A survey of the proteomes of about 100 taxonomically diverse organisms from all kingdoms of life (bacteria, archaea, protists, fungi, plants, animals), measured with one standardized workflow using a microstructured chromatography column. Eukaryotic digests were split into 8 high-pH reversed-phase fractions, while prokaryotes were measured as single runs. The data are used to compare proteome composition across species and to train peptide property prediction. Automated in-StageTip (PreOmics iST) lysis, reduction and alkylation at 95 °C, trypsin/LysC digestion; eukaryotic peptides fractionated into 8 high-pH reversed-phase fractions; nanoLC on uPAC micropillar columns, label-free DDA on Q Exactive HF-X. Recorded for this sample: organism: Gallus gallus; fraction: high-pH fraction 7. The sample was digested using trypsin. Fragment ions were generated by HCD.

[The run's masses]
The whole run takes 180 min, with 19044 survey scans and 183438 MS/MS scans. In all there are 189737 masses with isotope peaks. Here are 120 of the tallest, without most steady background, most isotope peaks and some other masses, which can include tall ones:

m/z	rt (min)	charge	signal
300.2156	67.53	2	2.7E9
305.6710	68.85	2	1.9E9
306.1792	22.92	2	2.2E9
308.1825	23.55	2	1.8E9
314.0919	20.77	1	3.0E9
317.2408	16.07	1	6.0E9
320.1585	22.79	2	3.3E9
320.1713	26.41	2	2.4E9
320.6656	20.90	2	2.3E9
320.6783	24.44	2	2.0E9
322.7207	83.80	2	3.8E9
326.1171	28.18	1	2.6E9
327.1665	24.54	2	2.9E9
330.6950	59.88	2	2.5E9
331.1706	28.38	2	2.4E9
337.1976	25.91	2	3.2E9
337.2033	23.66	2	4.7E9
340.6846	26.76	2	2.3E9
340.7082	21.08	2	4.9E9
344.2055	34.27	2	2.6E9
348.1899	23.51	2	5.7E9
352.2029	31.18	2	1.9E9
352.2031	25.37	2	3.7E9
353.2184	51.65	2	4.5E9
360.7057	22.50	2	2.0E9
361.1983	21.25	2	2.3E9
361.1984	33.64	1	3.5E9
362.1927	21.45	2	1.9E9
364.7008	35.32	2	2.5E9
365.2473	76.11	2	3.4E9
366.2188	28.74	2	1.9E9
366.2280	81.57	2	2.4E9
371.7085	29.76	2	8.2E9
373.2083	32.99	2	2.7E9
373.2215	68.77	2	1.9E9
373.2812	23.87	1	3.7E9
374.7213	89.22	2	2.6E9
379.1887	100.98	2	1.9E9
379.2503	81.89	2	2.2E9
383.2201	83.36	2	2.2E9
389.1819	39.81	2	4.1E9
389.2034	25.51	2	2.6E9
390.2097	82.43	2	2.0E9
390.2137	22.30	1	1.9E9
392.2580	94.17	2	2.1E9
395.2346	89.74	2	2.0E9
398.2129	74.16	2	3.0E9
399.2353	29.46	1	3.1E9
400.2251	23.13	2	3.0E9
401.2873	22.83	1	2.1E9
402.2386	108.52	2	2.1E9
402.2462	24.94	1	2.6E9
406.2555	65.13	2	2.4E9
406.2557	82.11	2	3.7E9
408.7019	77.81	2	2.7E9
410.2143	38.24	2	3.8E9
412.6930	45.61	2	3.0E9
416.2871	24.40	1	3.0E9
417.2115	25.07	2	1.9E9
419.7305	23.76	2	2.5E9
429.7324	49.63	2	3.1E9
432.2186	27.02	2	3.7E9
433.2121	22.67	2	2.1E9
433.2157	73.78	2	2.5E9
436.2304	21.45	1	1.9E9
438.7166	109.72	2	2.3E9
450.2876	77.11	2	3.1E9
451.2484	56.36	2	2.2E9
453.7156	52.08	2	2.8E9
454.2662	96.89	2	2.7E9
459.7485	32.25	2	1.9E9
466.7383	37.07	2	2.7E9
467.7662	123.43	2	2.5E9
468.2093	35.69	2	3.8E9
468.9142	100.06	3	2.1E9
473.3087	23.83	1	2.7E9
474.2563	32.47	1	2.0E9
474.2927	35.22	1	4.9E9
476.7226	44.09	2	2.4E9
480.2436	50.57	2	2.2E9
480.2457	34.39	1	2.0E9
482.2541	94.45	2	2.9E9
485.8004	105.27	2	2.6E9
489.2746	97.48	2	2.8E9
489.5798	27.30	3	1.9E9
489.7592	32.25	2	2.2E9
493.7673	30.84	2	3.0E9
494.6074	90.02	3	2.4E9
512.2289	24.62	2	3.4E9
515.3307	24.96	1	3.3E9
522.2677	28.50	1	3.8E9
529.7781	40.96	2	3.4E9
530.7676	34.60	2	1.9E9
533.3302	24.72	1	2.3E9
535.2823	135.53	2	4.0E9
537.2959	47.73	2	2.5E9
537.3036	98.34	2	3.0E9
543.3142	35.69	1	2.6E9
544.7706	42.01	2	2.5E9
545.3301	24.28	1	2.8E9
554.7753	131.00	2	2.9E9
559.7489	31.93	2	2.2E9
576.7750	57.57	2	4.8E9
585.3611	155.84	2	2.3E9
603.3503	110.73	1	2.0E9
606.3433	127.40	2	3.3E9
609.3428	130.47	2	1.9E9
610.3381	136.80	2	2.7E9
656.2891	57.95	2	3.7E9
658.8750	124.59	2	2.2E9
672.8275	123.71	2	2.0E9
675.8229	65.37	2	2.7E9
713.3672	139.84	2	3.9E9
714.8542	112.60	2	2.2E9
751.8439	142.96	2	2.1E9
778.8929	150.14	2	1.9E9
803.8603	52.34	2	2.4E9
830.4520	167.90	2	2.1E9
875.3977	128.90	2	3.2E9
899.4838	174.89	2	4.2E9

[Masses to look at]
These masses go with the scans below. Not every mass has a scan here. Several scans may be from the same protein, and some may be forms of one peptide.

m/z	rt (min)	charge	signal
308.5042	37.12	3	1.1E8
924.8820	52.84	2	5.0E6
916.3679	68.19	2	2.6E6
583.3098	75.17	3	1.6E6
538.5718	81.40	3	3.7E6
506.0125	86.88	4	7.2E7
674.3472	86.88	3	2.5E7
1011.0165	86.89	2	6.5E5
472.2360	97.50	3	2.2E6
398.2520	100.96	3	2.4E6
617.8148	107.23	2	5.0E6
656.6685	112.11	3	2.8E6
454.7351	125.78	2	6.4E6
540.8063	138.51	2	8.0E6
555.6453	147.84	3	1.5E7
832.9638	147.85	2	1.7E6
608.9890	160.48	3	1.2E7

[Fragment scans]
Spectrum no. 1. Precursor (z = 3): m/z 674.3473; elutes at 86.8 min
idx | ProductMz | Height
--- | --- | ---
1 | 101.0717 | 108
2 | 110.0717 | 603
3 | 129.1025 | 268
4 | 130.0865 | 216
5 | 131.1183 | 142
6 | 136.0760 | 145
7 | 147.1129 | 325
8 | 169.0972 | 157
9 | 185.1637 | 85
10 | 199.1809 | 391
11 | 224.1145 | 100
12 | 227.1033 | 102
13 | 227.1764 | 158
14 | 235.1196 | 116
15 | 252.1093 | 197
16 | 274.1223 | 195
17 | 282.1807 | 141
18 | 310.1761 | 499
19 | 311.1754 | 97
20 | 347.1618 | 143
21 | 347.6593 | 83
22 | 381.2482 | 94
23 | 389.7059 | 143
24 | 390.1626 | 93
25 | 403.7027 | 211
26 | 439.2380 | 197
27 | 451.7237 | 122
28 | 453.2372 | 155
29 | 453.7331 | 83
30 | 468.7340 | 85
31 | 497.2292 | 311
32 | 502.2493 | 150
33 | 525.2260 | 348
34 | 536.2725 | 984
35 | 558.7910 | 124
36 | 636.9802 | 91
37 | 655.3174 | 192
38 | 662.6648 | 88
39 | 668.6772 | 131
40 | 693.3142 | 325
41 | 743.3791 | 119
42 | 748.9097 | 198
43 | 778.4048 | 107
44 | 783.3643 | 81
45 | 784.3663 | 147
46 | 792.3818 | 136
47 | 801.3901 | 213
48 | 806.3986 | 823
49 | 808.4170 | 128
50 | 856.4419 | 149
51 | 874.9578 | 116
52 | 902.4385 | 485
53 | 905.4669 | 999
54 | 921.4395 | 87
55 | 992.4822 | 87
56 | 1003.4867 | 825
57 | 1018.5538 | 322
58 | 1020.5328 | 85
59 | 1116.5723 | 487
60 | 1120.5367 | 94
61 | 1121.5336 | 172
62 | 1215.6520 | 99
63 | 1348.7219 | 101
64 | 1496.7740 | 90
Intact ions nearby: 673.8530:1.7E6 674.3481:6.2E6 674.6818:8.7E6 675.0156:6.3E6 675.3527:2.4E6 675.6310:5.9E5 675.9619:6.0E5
Fragment annotation: 147.1129 = y1 +K | 310.1761 = y2 +Y | 536.2725 = y4 +PE | 801.3901 = y6 +QH | 902.4385 = y7 +T | 451.7237 = y7^2 | 1003.4867 = y8 +T | 502.2493 = y8^2 | 1116.5723 = y9 +L | 558.7910 = y9^2 | 748.9097 = y13^2 | 274.1223 = b2 +LC[Carbamidomethyl] | 525.2260 = b4 +NH | 693.3142 = b6 +PA | 347.1618 = b6^2 | 806.3986 = b7 +L | 403.7027 = b7^2 | 905.4669 = b8 +V | 453.2372 = b8^2 | 1018.5538 = b9 +L | 743.3791 = b13^2 | 856.4419 = b15^2 +PE | 129.1025 = y1-H2O | 130.0865 = y1-NH3 | 655.3174 = y5-H2O | 784.3663 = y6-NH3 | 497.2292 = a4 | 778.4048 = a7 | 668.6772 = precursor-NH3^3 | 169.0972 = PA internal | 224.1145 = NH-CO internal | 227.1033 = PE internal | 235.1196 = HP internal | 252.1093 = NH internal | 282.1807 = PAL internal | 381.2482 = PALV internal | 101.0717 = Q immonium | 110.0717 = H immonium | 136.0760 = Y immonium
Call: LC[Carbamidomethyl]NHPALVLTTQHPEYK (99%)
From: B-TFIID TATA-box binding protein associated factor 1 (BTAF1, A0A1D5P1T4)

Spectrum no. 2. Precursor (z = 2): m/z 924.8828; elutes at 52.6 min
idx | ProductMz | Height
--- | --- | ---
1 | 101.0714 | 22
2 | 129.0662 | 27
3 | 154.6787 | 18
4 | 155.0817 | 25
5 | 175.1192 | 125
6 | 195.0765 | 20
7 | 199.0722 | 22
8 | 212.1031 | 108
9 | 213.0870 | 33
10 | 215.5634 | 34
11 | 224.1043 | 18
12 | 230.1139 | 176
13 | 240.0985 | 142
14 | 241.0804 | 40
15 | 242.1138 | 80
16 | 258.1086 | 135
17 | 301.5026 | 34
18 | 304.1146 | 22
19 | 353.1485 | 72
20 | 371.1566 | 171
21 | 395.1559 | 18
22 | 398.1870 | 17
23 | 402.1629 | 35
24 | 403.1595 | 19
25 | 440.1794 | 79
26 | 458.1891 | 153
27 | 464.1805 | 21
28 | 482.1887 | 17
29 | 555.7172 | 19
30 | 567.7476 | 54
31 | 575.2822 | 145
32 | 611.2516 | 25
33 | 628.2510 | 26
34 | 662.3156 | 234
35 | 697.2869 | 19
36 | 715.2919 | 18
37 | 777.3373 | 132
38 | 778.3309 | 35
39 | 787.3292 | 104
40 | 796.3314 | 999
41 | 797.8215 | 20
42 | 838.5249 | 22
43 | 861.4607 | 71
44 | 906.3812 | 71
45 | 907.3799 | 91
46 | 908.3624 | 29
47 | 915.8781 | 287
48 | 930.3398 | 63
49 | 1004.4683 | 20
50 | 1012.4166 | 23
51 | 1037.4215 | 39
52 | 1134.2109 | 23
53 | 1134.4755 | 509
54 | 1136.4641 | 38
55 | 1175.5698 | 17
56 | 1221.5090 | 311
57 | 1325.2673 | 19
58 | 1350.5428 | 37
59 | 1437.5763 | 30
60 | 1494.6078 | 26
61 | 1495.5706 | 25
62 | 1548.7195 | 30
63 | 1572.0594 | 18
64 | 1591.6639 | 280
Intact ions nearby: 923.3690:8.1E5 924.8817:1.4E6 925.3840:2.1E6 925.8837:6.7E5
Fragment annotation: 175.1192 = y1 +R | 575.2822 = y5 | 662.3156 = y6 +S | 777.3373 = y7 +D | 906.3812 = y8 +E | 1037.4215 = y9 +M | 1134.4755 = y10 +P | 567.7476 = y10^2 | 1221.5090 = y11 +S | 611.2516 = y11^2 | 1350.5428 = y12 +E | 1437.5763 = y13 +S | 1494.6078 = y14 +G | 1591.6639 = y15 +P | 796.3314 = y15^2 | 258.1086 = b2 +QE | 628.2510 = b6 | 715.2919 = b7 +S | 787.3292 = y15-H2O^2 | 240.0985 = b2-H2O | 241.0804 = b2-NH3 | 395.1559 = b4-NH3 | 482.1887 = b5-NH3 | 697.2869 = b7-H2O | 101.0714 = a1 | 230.1139 = a2 | 915.8781 = precursor-H2O^2 | 155.0817 = PG internal | 224.1043 = PGS-H2O internal | 242.1138 = PGS internal | 304.1146 = SES internal | 371.1566 = EPGS internal | 458.1891 = PGSES internal
Call: QEPGSESPMEDSPSTDR (99%)
From: B-TFIID TATA-box binding protein associated factor 1 (BTAF1, A0A1D5P1T4)

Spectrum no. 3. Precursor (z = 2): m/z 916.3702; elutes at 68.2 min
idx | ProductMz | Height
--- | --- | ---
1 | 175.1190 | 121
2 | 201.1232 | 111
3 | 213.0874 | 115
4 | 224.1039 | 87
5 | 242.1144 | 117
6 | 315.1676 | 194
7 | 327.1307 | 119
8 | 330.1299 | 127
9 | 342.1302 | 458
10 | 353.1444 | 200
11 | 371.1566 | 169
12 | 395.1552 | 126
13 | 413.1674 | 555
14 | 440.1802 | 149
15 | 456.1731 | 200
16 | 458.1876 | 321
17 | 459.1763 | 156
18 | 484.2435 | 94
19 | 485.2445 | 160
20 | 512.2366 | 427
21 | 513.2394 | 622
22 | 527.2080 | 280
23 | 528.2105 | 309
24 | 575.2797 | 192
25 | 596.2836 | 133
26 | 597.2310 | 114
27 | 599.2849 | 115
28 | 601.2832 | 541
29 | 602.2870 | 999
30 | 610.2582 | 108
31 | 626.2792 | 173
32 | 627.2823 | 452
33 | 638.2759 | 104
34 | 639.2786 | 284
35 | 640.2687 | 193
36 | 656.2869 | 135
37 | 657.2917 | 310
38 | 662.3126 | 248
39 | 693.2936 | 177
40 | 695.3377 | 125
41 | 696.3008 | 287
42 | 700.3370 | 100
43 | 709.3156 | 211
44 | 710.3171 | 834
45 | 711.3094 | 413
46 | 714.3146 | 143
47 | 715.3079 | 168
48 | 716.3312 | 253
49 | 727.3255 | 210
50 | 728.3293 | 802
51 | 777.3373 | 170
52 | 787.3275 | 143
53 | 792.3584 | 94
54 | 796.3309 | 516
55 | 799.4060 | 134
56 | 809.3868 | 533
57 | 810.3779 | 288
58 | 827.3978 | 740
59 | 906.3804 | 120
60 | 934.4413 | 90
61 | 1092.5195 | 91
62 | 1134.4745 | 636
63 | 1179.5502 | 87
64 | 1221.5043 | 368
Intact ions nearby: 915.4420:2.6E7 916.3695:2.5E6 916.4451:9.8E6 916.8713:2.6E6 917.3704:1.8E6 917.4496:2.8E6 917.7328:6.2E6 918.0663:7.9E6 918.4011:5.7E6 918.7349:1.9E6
Against scan 2, the neutral mass is about 17.03 Da lighter. Shared peaks include scan 2's y1, y5, y6, y7, y8, y10, y11 and y15^2.
Fragment annotation: 175.1190 = y1 +R | 575.2797 = y5 | 662.3126 = y6 +S | 777.3373 = y7 +D | 906.3804 = y8 +E | 1134.4745 = y10 +PM | 1221.5043 = y11 +S | 796.3309 = y15^2 | 395.1552 = b4 | 787.3275 = y15-H2O^2 | 213.0874 = a2
Call: [Gln->pyro-Glu]-QEPGSESPMEDSPSTDR (99%)
From: B-TFIID TATA-box binding protein associated factor 1 (BTAF1, A0A1D5P1T4)

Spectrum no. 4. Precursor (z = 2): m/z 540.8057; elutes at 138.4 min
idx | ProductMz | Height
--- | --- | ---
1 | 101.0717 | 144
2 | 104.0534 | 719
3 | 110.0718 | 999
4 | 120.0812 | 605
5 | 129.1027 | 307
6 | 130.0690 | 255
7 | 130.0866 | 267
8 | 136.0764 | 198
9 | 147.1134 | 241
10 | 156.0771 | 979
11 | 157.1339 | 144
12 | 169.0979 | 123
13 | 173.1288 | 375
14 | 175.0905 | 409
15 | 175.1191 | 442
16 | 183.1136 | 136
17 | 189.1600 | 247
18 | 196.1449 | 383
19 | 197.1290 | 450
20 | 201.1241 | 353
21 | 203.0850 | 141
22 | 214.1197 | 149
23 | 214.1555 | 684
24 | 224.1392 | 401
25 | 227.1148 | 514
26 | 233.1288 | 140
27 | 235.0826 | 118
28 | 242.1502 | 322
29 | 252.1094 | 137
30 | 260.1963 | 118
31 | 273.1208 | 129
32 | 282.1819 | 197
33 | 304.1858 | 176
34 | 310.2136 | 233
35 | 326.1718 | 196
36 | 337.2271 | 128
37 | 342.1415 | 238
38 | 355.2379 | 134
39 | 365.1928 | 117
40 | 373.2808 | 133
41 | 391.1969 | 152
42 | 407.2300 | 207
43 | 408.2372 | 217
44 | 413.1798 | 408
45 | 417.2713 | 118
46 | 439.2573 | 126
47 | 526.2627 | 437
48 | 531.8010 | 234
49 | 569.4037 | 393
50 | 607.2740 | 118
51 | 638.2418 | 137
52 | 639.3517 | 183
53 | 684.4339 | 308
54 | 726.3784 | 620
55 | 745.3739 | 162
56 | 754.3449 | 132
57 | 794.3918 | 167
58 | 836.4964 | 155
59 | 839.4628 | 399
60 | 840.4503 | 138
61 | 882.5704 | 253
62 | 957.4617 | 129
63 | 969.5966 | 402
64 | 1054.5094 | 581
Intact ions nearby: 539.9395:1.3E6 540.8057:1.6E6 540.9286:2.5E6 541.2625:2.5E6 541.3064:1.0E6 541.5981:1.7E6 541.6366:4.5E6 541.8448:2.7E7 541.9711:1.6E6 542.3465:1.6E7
Fragment annotation: 156.0771 = y1 +H | 227.1148 = y2 +A | 342.1415 = y3 +D | 413.1798 = y4 +A | 526.2627 = y5 +L | 639.3517 = y6 +L | 726.3784 = y7 +S | 839.4628 = y8 +I | 242.1502 = b2 +QL | 355.2379 = b3 +I | 224.1392 = b2-H2O | 337.2271 = b3-H2O | 836.4964 = b8-H2O | 101.0717 = a1 | 214.1555 = a2 | 531.8010 = precursor-H2O^2 | 110.0718 = H immonium
Call: QLISLLADAH (99%)
From: B-TFIID TATA-box binding protein associated factor 1 (BTAF1, A0A1D5P1T4)

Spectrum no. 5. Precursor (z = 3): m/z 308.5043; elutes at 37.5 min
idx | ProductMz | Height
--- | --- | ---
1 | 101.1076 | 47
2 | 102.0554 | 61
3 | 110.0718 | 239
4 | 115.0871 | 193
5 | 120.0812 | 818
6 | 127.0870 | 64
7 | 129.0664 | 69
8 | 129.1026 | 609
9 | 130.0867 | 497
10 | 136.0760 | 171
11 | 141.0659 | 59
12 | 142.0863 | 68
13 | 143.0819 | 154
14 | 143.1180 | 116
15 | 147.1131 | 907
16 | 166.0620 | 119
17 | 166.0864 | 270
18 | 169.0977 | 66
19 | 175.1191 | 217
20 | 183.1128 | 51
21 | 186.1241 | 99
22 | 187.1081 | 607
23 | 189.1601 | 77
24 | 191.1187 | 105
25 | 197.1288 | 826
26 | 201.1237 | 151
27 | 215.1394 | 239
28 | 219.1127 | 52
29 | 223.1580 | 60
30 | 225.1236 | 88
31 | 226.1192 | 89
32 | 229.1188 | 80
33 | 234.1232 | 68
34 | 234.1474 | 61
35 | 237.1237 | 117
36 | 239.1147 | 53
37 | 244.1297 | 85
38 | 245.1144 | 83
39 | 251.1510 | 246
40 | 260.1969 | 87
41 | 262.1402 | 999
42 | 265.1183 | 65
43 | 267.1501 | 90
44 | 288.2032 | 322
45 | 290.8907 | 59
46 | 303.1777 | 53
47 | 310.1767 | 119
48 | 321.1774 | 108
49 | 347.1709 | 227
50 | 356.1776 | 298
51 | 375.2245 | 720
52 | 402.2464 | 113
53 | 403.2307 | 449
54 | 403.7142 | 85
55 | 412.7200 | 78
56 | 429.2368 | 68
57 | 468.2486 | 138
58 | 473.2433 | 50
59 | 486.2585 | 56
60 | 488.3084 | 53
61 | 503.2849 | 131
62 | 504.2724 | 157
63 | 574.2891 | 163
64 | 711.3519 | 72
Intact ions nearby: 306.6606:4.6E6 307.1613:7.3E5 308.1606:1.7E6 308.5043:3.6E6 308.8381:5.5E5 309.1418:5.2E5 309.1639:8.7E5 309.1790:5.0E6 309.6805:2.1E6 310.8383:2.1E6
Fragment annotation: none made
Call: no confident match

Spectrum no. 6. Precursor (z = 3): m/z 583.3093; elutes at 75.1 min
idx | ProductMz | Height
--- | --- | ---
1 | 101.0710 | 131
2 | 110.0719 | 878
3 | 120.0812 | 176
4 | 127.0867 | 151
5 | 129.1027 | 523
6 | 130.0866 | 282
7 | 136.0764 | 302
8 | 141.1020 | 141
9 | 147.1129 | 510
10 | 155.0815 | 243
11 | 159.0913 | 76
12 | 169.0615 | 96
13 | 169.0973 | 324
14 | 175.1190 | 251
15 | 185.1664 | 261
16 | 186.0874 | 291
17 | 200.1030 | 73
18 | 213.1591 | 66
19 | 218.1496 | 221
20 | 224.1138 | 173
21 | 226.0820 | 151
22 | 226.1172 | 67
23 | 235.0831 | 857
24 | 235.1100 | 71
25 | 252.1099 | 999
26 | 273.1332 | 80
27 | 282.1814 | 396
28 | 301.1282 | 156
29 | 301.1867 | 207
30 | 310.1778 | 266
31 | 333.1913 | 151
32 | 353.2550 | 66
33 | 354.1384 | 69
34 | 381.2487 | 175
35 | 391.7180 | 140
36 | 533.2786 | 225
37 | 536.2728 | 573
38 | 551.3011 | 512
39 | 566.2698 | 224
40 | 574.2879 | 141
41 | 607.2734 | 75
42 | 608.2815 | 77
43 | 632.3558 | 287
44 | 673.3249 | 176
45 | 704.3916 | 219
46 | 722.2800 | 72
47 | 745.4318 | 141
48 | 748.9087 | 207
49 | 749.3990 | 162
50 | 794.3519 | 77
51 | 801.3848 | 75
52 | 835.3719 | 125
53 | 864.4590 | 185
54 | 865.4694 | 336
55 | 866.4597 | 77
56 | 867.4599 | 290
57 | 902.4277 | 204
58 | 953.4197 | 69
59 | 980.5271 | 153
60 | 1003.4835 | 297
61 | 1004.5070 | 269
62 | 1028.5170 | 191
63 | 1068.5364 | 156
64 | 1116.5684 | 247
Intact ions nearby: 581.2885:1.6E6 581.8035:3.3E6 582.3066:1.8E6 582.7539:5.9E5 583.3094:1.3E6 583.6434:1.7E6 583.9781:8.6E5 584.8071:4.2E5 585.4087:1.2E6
Compared with scan 1, this peptide measures about 273.11 Da lighter. The peaks in common include that scan's y1, y2, y4, y6, y7, y8, y9 and y13^2. Shifted by that mass: scan 1's b4 to 252.1099 (b2 here), b7 to 533.2786 (b5 here), b8 to 632.3558 (b6 here), b9 to 745.4318 (b7 here).
Fragment annotation: 147.1129 = y1 +K | 310.1778 = y2 +Y | 536.2728 = y4 +PE | 673.3249 = y5 +H | 801.3848 = y6 +Q | 902.4277 = y7 +T | 1003.4835 = y8 +T | 1116.5684 = y9 +L | 748.9087 = y13^2 | 252.1099 = b2 +NH | 533.2786 = b5 +PAL | 632.3558 = b6 +V | 745.4318 = b7 +L | 129.1027 = y1-H2O | 130.0866 = y1-NH3 | 235.0831 = b2-NH3 | 224.1138 = a2 | 141.1020 = PA-CO internal | 169.0973 = PA internal | 185.1664 = LV-CO internal | 213.1591 = LV internal | 282.1814 = PAL internal | 381.2487 = PALV internal | 101.0710 = Q immonium | 110.0719 = H immonium | 136.0764 = Y immonium
Call: NHPALVLTTQHPEYK (99%)
From: B-TFIID TATA-box binding protein associated factor 1 (BTAF1, A0A1D5P1T4)

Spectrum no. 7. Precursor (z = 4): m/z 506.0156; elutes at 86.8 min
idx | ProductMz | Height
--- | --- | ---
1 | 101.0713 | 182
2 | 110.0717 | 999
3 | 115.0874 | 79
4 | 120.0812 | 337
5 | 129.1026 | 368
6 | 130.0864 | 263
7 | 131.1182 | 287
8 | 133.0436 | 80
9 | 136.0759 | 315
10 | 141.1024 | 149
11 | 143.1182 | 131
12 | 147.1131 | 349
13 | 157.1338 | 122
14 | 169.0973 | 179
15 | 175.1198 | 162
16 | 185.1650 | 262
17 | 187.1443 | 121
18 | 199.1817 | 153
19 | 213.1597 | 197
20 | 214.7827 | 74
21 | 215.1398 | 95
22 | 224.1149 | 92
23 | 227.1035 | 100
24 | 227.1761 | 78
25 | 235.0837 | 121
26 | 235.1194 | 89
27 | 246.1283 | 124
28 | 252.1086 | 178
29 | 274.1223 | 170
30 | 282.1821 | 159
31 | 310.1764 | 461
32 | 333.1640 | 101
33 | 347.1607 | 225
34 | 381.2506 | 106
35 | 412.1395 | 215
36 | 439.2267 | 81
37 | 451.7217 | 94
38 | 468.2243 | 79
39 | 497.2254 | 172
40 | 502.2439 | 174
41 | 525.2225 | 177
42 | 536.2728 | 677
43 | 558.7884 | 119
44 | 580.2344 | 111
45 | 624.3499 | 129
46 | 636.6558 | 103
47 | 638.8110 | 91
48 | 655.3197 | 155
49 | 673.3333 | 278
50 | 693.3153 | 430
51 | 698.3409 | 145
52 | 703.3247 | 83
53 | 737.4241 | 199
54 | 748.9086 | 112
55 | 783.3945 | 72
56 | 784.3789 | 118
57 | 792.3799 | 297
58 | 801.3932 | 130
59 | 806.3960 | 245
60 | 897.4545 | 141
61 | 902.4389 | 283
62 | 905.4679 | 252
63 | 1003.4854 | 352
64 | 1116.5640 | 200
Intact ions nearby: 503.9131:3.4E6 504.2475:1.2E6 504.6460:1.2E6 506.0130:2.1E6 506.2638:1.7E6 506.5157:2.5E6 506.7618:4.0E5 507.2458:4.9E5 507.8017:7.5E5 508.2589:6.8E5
The same neutral mass as scan 1, in a different charge state and at about the same time. The peaks in common include scan 1's y6, y7, y7^2, y8, y8^2, y9, y9^2 and y13^2.
Fragment annotation: 147.1131 = y1 +K | 310.1764 = y2 +Y | 536.2728 = y4 +PE | 673.3333 = y5 +H | 801.3932 = y6 +Q | 902.4389 = y7 +T | 451.7217 = y7^2 | 1003.4854 = y8 +T | 502.2439 = y8^2 | 1116.5640 = y9 +L | 558.7884 = y9^2 | 748.9086 = y13^2 | 636.6558 = y16^3 +C[Carbamidomethyl]NH | 274.1223 = b2 +LC[Carbamidomethyl] | 525.2225 = b4 +NH | 693.3153 = b6 +PA | 347.1607 = b6^2 | 806.3960 = b7 +L | 905.4679 = b8 +V | 129.1026 = y1-H2O | 130.0864 = y1-NH3 | 655.3197 = y5-H2O | 783.3945 = b14-NH3^2 | 246.1283 = a2 | 141.1024 = PA-CO internal | 169.0973 = PA internal | 185.1650 = LV-CO internal | 187.1443 = LT-CO internal | 213.1597 = LV internal | 215.1398 = LT internal | 224.1149 = NH-CO internal | 227.1035 = PE internal | 235.1194 = HP internal | 252.1086 = NH internal | 282.1821 = PAL internal | 381.2506 = PALV internal | 412.1395 = C[Carbamidomethyl]NH internal | 468.2243 = TTQH internal | 101.0713 = Q immonium | 110.0717 = H immonium | 133.0436 = C(cam) immonium | 136.0759 = Y immonium
Call: LC[Carbamidomethyl]NHPALVLTTQHPEYK (90%)
From: B-TFIID TATA-box binding protein associated factor 1 (BTAF1, A0A1D5P1T4)

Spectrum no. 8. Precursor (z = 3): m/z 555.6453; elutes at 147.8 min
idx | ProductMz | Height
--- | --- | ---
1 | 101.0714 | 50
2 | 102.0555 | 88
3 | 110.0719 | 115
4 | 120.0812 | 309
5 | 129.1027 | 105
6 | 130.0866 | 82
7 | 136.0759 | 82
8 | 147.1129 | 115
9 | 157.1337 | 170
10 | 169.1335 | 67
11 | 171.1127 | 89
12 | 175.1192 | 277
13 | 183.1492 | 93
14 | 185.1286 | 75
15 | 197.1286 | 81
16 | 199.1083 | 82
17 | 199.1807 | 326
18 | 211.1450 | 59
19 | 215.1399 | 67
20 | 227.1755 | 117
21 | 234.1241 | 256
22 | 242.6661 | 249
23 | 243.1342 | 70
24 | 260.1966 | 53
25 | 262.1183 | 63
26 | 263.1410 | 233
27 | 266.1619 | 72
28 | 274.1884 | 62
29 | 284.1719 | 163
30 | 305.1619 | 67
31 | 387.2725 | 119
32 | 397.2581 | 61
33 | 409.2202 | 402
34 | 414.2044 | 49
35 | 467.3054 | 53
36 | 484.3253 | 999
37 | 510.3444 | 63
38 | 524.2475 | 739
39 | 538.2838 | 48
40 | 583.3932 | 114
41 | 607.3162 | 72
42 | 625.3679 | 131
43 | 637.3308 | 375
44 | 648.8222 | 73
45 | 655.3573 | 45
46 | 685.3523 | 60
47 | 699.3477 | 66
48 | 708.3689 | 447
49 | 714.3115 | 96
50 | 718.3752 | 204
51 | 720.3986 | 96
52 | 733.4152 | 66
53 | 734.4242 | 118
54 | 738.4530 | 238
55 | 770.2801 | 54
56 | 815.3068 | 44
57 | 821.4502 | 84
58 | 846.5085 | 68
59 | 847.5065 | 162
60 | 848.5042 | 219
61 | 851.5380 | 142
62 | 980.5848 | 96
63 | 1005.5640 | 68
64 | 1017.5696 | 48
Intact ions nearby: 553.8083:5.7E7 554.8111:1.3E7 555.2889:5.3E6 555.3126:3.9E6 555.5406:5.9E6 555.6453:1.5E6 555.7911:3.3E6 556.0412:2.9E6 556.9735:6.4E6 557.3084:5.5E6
Fragment annotation: 147.1129 = y1 +K | 284.1719 = y2 +H | 397.2581 = y3 +I | 510.3444 = y4 +L | 625.3679 = y5 +D | 738.4530 = y6 +L | 851.5380 = y7 +I | 980.5848 = y8 +E | 655.3573 = y11^2 +SNQ | 227.1755 = b2 +IL | 685.3523 = b6 | 129.1027 = y1-H2O | 130.0866 = y1-NH3 | 266.1619 = y2-H2O | 199.1807 = a2 | 101.0714 = Q immonium | 102.0555 = E immonium | 110.0719 = H immonium
Call: ILESNQEILDLIHK (99%)
From: B-TFIID TATA-box binding protein associated factor 1 (BTAF1, A0A1D5P1T4)

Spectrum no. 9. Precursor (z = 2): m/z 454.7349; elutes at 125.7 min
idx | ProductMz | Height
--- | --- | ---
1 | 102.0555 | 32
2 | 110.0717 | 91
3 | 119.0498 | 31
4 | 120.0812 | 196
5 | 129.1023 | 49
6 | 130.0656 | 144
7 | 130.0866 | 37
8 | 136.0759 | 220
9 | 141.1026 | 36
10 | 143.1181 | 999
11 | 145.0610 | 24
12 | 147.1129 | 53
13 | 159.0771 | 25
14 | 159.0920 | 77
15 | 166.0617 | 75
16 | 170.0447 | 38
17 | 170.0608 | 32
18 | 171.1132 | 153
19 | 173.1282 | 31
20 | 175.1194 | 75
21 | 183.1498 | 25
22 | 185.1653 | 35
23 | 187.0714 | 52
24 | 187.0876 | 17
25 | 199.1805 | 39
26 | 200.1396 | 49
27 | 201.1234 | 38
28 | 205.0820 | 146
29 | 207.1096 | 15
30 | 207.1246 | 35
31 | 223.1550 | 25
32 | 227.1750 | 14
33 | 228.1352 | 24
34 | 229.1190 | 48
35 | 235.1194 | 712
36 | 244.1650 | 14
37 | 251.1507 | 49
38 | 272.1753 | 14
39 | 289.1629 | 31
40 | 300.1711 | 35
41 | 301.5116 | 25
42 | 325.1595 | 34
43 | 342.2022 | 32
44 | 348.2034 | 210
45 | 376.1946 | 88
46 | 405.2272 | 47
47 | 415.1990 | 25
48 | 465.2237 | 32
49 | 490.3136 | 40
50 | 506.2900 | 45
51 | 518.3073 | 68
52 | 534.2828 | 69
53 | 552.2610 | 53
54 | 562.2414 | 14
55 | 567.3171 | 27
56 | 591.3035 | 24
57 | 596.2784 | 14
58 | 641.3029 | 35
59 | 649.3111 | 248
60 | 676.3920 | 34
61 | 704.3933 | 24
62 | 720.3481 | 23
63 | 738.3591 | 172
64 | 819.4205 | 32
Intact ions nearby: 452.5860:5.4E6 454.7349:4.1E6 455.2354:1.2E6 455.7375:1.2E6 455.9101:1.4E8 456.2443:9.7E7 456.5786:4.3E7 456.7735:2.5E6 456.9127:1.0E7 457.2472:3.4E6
Fragment annotation: 205.0820 = y2 +DA | 641.3029 = y5 +HLW | 738.3591 = y6 +P | 171.1132 = b2 +GL | 405.2272 = b4 +PH | 518.3073 = b5 +L | 704.3933 = b6 +W | 819.4205 = b7 +D | 187.0714 = y2-H2O | 720.3481 = y6-H2O | 143.1181 = a2 | 490.3136 = a5 | 676.3920 = a6 | 348.2034 = LPH internal | 415.1990 = LWD internal | 534.2828 = PHLW internal | 552.2610 = HLWD internal | 649.3111 = PHLWD internal | 110.0717 = H immonium | 159.0920 = W immonium
Call: GLPHLWDA (99%)
From: B-TFIID TATA-box binding protein associated factor 1 (BTAF1, A0A1D5P1T4)

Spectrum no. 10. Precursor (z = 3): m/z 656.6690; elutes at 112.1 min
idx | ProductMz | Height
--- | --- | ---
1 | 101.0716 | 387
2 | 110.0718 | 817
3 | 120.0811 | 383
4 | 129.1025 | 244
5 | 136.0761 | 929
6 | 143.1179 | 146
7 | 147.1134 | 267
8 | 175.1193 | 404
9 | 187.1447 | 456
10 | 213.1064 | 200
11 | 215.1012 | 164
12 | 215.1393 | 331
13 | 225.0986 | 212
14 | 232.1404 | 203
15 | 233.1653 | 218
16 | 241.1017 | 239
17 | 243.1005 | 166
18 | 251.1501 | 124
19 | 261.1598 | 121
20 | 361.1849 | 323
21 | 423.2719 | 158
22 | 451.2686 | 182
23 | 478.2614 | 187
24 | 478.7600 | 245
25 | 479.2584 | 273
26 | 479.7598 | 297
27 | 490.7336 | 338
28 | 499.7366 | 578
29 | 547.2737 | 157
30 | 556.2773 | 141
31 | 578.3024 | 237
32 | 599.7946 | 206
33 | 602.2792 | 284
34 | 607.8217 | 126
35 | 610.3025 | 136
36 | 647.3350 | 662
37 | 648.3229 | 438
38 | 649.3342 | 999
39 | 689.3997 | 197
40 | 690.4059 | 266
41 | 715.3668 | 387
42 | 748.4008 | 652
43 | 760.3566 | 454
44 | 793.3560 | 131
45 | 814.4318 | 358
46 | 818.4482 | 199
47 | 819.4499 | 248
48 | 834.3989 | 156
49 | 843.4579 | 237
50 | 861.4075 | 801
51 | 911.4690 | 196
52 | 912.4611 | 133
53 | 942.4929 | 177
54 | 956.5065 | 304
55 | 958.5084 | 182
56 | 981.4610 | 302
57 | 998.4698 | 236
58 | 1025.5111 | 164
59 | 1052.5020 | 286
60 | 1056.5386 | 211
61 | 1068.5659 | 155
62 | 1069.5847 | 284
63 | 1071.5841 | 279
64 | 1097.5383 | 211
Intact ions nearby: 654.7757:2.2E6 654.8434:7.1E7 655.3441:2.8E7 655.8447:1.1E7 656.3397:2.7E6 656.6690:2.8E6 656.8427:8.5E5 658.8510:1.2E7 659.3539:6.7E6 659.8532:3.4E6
Fragment annotation: 147.1134 = y1 +K | 578.3024 = y5 | 649.3342 = y6 +A | 748.4008 = y7 +V | 911.4690 = y8 +Y | 1025.5111 = y9 +N | 602.2792 = b5 | 715.3668 = b6 +L | 814.4318 = b7 +V | 942.4929 = b8 +Q | 1056.5386 = b9 +N | 610.3025 = b10^2 +Y | 129.1025 = y1-H2O | 101.0716 = Q immonium | 136.0761 = Y immonium
Call: KEENTLVQNYVASC[Carbamidomethyl]IAK picked at isotope +1 (99%)
From: B-TFIID TATA-box binding protein associated factor 1 (BTAF1, A0A1D5P1T4)

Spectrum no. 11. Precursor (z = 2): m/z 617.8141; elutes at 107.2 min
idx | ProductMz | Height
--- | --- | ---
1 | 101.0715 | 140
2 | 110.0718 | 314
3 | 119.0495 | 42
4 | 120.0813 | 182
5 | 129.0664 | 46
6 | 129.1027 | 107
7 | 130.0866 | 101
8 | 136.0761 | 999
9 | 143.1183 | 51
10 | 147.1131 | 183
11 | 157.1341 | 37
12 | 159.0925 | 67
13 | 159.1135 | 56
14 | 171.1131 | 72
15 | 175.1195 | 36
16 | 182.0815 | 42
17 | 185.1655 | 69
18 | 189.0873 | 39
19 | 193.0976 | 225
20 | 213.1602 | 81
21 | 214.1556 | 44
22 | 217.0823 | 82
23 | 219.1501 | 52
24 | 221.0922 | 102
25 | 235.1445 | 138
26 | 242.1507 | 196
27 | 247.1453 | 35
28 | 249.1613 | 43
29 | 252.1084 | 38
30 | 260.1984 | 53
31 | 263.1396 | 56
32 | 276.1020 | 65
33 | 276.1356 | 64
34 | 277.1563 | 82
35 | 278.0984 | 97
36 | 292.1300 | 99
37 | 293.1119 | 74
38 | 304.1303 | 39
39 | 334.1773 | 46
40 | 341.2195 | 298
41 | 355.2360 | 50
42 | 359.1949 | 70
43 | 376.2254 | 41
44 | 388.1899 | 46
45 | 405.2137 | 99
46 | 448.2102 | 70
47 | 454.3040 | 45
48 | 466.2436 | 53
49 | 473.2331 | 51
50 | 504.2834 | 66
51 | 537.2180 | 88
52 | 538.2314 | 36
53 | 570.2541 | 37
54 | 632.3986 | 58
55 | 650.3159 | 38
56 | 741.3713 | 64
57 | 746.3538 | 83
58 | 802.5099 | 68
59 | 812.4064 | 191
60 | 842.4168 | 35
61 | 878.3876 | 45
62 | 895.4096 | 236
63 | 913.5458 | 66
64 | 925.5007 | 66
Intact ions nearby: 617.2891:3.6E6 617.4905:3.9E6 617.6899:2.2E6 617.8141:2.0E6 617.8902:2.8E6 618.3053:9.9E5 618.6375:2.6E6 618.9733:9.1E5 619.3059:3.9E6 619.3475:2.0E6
Fragment annotation: 182.0815 = y1 +Y | 466.2436 = b5 | 741.3713 = b7 +FQ | 812.4064 = b8 +A | 925.5007 = b9 +L | 292.1300 = y2-H2O | 293.1119 = y2-NH3 | 405.2137 = y3-H2O | 101.0715 = Q immonium | 110.0718 = H immonium | 120.0813 = F immonium | 136.0761 = Y immonium
Call: ATGHVFQALQY (75%); none of these (25%)
From: B-TFIID TATA-box binding protein associated factor 1 (BTAF1, A0A1D5P1T4), if the peptide is right

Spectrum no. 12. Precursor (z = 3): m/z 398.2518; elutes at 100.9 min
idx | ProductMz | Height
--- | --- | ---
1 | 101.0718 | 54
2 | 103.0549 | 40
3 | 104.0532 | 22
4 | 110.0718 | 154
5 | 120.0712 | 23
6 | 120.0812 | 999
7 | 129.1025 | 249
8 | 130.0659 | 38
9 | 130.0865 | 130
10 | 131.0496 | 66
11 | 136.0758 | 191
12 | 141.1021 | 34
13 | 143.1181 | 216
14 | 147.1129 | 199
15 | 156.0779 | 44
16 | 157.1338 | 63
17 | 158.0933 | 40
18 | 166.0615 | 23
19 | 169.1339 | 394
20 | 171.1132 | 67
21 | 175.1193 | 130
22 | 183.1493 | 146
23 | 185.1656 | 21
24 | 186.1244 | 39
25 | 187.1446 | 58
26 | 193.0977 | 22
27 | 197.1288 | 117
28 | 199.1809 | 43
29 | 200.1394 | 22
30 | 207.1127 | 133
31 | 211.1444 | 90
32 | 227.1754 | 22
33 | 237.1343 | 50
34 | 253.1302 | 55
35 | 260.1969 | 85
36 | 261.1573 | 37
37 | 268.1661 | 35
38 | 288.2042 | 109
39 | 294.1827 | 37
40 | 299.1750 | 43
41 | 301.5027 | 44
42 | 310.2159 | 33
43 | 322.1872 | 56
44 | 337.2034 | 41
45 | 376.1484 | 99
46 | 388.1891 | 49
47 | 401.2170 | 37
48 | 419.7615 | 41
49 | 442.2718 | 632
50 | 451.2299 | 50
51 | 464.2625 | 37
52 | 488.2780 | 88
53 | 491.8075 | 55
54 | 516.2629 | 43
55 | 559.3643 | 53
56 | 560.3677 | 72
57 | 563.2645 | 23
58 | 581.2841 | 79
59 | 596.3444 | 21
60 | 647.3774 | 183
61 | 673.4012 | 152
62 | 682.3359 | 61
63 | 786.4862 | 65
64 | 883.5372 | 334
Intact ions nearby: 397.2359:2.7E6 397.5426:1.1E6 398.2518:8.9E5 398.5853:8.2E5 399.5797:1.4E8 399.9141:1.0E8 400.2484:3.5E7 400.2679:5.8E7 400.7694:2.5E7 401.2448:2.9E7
Fragment annotation: 175.1193 = y1 +R | 288.2042 = y2 +L | 488.2780 = y4 +AE | 673.4012 = y5 +K[Carbamidomethyl] | 337.2034 = y5^2 | 786.4862 = y6 +I | 883.5372 = y7 +P | 442.2718 = y7^2 | 491.8075 = y8^2 +V | 211.1444 = b2 +IP | 310.2159 = b3 +V | 158.0933 = y1-NH3 | 183.1493 = a2 | 294.1827 = PVP internal | 596.3444 = PIK[Carbamidomethyl]AE internal
Call: IPVPIK[Carbamidomethyl]AELR (90%)
From: B-TFIID TATA-box binding protein associated factor 1 (BTAF1, A0A1D5P1T4)

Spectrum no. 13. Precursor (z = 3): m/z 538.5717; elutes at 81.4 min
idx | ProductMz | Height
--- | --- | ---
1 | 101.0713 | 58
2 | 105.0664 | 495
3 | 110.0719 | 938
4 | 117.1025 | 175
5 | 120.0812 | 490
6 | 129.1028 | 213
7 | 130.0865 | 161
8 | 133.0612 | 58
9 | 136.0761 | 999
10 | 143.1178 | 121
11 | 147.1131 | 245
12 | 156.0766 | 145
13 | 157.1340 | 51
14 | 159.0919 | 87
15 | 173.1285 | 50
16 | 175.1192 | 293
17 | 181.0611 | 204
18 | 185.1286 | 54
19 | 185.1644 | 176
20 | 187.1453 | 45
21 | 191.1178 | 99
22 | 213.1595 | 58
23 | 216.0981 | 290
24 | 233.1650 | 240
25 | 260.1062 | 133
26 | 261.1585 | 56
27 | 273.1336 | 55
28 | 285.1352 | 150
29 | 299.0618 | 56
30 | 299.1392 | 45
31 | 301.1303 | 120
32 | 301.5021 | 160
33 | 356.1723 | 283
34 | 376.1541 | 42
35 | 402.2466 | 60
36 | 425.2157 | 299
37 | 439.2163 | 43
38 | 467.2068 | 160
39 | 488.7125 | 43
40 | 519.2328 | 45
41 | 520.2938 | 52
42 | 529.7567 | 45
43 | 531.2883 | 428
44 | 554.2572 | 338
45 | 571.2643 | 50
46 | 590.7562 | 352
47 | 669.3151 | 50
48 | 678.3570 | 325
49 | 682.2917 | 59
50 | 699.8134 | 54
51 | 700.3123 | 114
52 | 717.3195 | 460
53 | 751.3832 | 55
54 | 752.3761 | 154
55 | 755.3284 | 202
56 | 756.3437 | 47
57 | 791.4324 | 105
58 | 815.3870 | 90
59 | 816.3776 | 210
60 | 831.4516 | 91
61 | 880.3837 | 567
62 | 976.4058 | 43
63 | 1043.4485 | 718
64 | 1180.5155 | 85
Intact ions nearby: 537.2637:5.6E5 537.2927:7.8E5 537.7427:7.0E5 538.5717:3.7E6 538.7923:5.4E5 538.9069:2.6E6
Fragment annotation: 175.1192 = y1 +R | 425.2157 = y3 +SY | 554.2572 = y4 +E | 717.3195 = y5 +Y | 880.3837 = y6 +Y | 1043.4485 = y7 +Y | 1180.5155 = y8 +H | 590.7562 = y8^2 | 699.8134 = y10^2 +AF | 216.0981 = b2 +SQ | 571.2643 = b5 +AFH | 755.3284 = y11-NH3^2 | 273.1336 = HY-CO internal | 285.1352 = FH internal | 301.1303 = HY internal | 356.1723 = AFH internal | 519.2328 = AFHY internal | 101.0713 = Q immonium | 110.0719 = H immonium | 120.0812 = F immonium | 136.0761 = Y immonium
Call: SQAFHYYYESYR (99%)
From: Intraflagellar transport protein 88 homolog (IFT88, A0A8V0XI38)

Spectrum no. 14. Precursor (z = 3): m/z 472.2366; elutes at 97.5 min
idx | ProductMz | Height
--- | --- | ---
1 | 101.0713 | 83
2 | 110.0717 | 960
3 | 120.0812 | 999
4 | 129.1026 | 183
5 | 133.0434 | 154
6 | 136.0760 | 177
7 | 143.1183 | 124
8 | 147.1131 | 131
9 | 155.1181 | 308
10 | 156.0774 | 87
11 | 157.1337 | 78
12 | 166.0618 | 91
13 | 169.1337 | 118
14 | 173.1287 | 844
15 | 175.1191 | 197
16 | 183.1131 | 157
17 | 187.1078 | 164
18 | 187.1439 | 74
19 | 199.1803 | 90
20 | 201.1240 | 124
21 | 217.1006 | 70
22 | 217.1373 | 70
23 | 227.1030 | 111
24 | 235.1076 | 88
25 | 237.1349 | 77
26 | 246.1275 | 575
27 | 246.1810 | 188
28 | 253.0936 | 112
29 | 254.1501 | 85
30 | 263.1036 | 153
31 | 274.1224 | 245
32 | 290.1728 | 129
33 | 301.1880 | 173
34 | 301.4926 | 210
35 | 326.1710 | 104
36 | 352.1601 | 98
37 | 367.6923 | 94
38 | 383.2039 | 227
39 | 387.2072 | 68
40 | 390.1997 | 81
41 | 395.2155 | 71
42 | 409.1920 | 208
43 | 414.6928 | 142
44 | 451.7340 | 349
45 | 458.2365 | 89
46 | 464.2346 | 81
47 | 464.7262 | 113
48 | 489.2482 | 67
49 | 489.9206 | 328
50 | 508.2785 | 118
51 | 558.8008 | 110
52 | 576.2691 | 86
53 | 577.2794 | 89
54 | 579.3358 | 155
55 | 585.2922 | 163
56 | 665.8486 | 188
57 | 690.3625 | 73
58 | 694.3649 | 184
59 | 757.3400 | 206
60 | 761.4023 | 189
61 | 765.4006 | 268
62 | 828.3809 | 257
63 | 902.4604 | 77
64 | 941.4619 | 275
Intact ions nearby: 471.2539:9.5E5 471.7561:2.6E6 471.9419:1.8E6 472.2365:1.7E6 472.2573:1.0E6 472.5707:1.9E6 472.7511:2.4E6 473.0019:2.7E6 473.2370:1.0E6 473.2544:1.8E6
Fragment annotation: 175.1191 = y1 +R | 585.2922 = y4 +HC[Carbamidomethyl]L | 757.3400 = y6 +GD | 828.3809 = y7 +A | 414.6928 = y7^2 | 941.4619 = y8 +L | 201.1240 = b2 +SI | 183.1131 = b2-H2O | 173.1287 = a2 | 387.2072 = IC[Carbamidomethyl]I internal | 110.0717 = H immonium | 133.0434 = C(cam) immonium
Call: SIC[Carbamidomethyl]ILAGDHC[Carbamidomethyl]LR (99%)
From: B-TFIID TATA-box binding protein associated factor 1 (BTAF1, A0A1D5P1T4)

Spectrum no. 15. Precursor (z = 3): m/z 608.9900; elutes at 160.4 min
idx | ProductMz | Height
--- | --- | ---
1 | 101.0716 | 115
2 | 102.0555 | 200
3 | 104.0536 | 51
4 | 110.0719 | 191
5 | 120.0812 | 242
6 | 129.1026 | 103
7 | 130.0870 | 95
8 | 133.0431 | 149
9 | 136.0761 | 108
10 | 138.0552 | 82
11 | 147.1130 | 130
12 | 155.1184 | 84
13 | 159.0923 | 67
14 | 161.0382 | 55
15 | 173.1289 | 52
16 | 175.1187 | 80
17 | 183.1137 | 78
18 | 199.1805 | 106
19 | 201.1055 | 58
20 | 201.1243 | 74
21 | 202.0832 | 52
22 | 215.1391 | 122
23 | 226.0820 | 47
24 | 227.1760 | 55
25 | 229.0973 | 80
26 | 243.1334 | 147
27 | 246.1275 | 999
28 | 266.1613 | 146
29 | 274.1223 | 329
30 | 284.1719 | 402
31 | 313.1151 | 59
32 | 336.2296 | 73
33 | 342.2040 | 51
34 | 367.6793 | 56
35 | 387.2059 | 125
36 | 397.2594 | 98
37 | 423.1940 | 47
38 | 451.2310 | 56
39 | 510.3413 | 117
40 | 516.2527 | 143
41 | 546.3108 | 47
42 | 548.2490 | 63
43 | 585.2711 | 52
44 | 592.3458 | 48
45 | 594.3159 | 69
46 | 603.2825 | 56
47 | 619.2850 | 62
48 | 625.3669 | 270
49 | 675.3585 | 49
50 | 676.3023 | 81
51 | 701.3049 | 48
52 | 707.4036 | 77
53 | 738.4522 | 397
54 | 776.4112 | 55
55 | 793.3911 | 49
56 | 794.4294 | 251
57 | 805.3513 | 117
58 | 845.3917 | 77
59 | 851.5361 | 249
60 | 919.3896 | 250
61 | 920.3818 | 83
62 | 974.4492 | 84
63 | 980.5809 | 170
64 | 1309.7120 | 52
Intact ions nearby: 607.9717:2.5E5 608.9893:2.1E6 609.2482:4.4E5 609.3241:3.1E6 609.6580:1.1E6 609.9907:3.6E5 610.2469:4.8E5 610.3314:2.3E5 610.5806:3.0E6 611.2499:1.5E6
Compared with scan 8, this peptide measures about 160.03 Da heavier. Shared peaks include scan 8's y1, y2, y3, y4, y5, y6, y7 and y8. Shifted by that mass: scan 8's b2 to 387.2059 (b3 here), b6 to 845.3917 (b7 here).
Fragment annotation: 147.1130 = y1 +K | 284.1719 = y2 +H | 397.2594 = y3 +I | 510.3413 = y4 +L | 625.3669 = y5 +D | 738.4522 = y6 +L | 851.5361 = y7 +I | 980.5809 = y8 +E | 1309.7120 = y11 +SNQ | 274.1223 = b2 +C[Carbamidomethyl]I | 387.2059 = b3 +L | 516.2527 = b4 +E | 603.2825 = b5 +S | 845.3917 = b7 +NQ | 129.1026 = y1-H2O | 130.0870 = y1-NH3 | 266.1613 = y2-H2O | 546.3108 = y9-NH3^2 | 585.2711 = b5-H2O | 133.0431 = a1 | 246.1275 = a2 | 199.1805 = IL-CO internal | 202.0832 = SN internal | 215.1391 = LE-CO internal | 227.1760 = IL internal | 243.1334 = LE internal | 342.2040 = ILD internal | 101.0716 = Q immonium | 102.0555 = E immonium | 110.0719 = H immonium
Call: C[Carbamidomethyl]ILESNQEILDLIHK (99%)
From: B-TFIID TATA-box binding protein associated factor 1 (BTAF1, A0A1D5P1T4)

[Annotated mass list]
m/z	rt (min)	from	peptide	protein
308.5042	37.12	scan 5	unknown	-
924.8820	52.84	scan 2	QEPGSESPMEDSPSTDR	BTAF1
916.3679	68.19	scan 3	[Gln->pyro-Glu]-QEPGSESPMEDSPSTDR	BTAF1
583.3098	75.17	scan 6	NHPALVLTTQHPEYK	BTAF1
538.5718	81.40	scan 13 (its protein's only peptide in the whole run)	SQAFHYYYESYR	IFT88 (rests on one peptide)
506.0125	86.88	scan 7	LC[Carbamidomethyl]NHPALVLTTQHPEYK	BTAF1
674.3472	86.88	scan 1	LC[Carbamidomethyl]NHPALVLTTQHPEYK	BTAF1
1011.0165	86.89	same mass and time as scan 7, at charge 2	LC[Carbamidomethyl]NHPALVLTTQHPEYK	BTAF1
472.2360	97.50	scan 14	SIC[Carbamidomethyl]ILAGDHC[Carbamidomethyl]LR	BTAF1
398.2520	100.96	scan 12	IPVPIK[Carbamidomethyl]AELR	BTAF1
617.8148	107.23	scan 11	ATGHVFQALQY (uncertain)	BTAF1, if the peptide is right
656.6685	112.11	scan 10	KEENTLVQNYVASC[Carbamidomethyl]IAK picked at isotope +1	BTAF1
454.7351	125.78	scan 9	GLPHLWDA	BTAF1
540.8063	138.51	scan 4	QLISLLADAH	BTAF1
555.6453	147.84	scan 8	ILESNQEILDLIHK	BTAF1
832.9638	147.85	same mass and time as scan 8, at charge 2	ILESNQEILDLIHK	BTAF1
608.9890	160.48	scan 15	C[Carbamidomethyl]ILESNQEILDLIHK	BTAF1

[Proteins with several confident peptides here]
- Scans 1, 2, 3, 4, 6, 7, 8, 9, 10, 12, 14 and 15: 10 peptides of B-TFIID TATA-box binding protein associated factor 1 (BTAF1, A0A1D5P1T4). These scans cover residues 84-100, 564-578, 773-782, 880-896, 1038-1045, 1251-1260, 1294-1305 and 1571-1587 of its 1843 residues. Scan 11 may belong here too.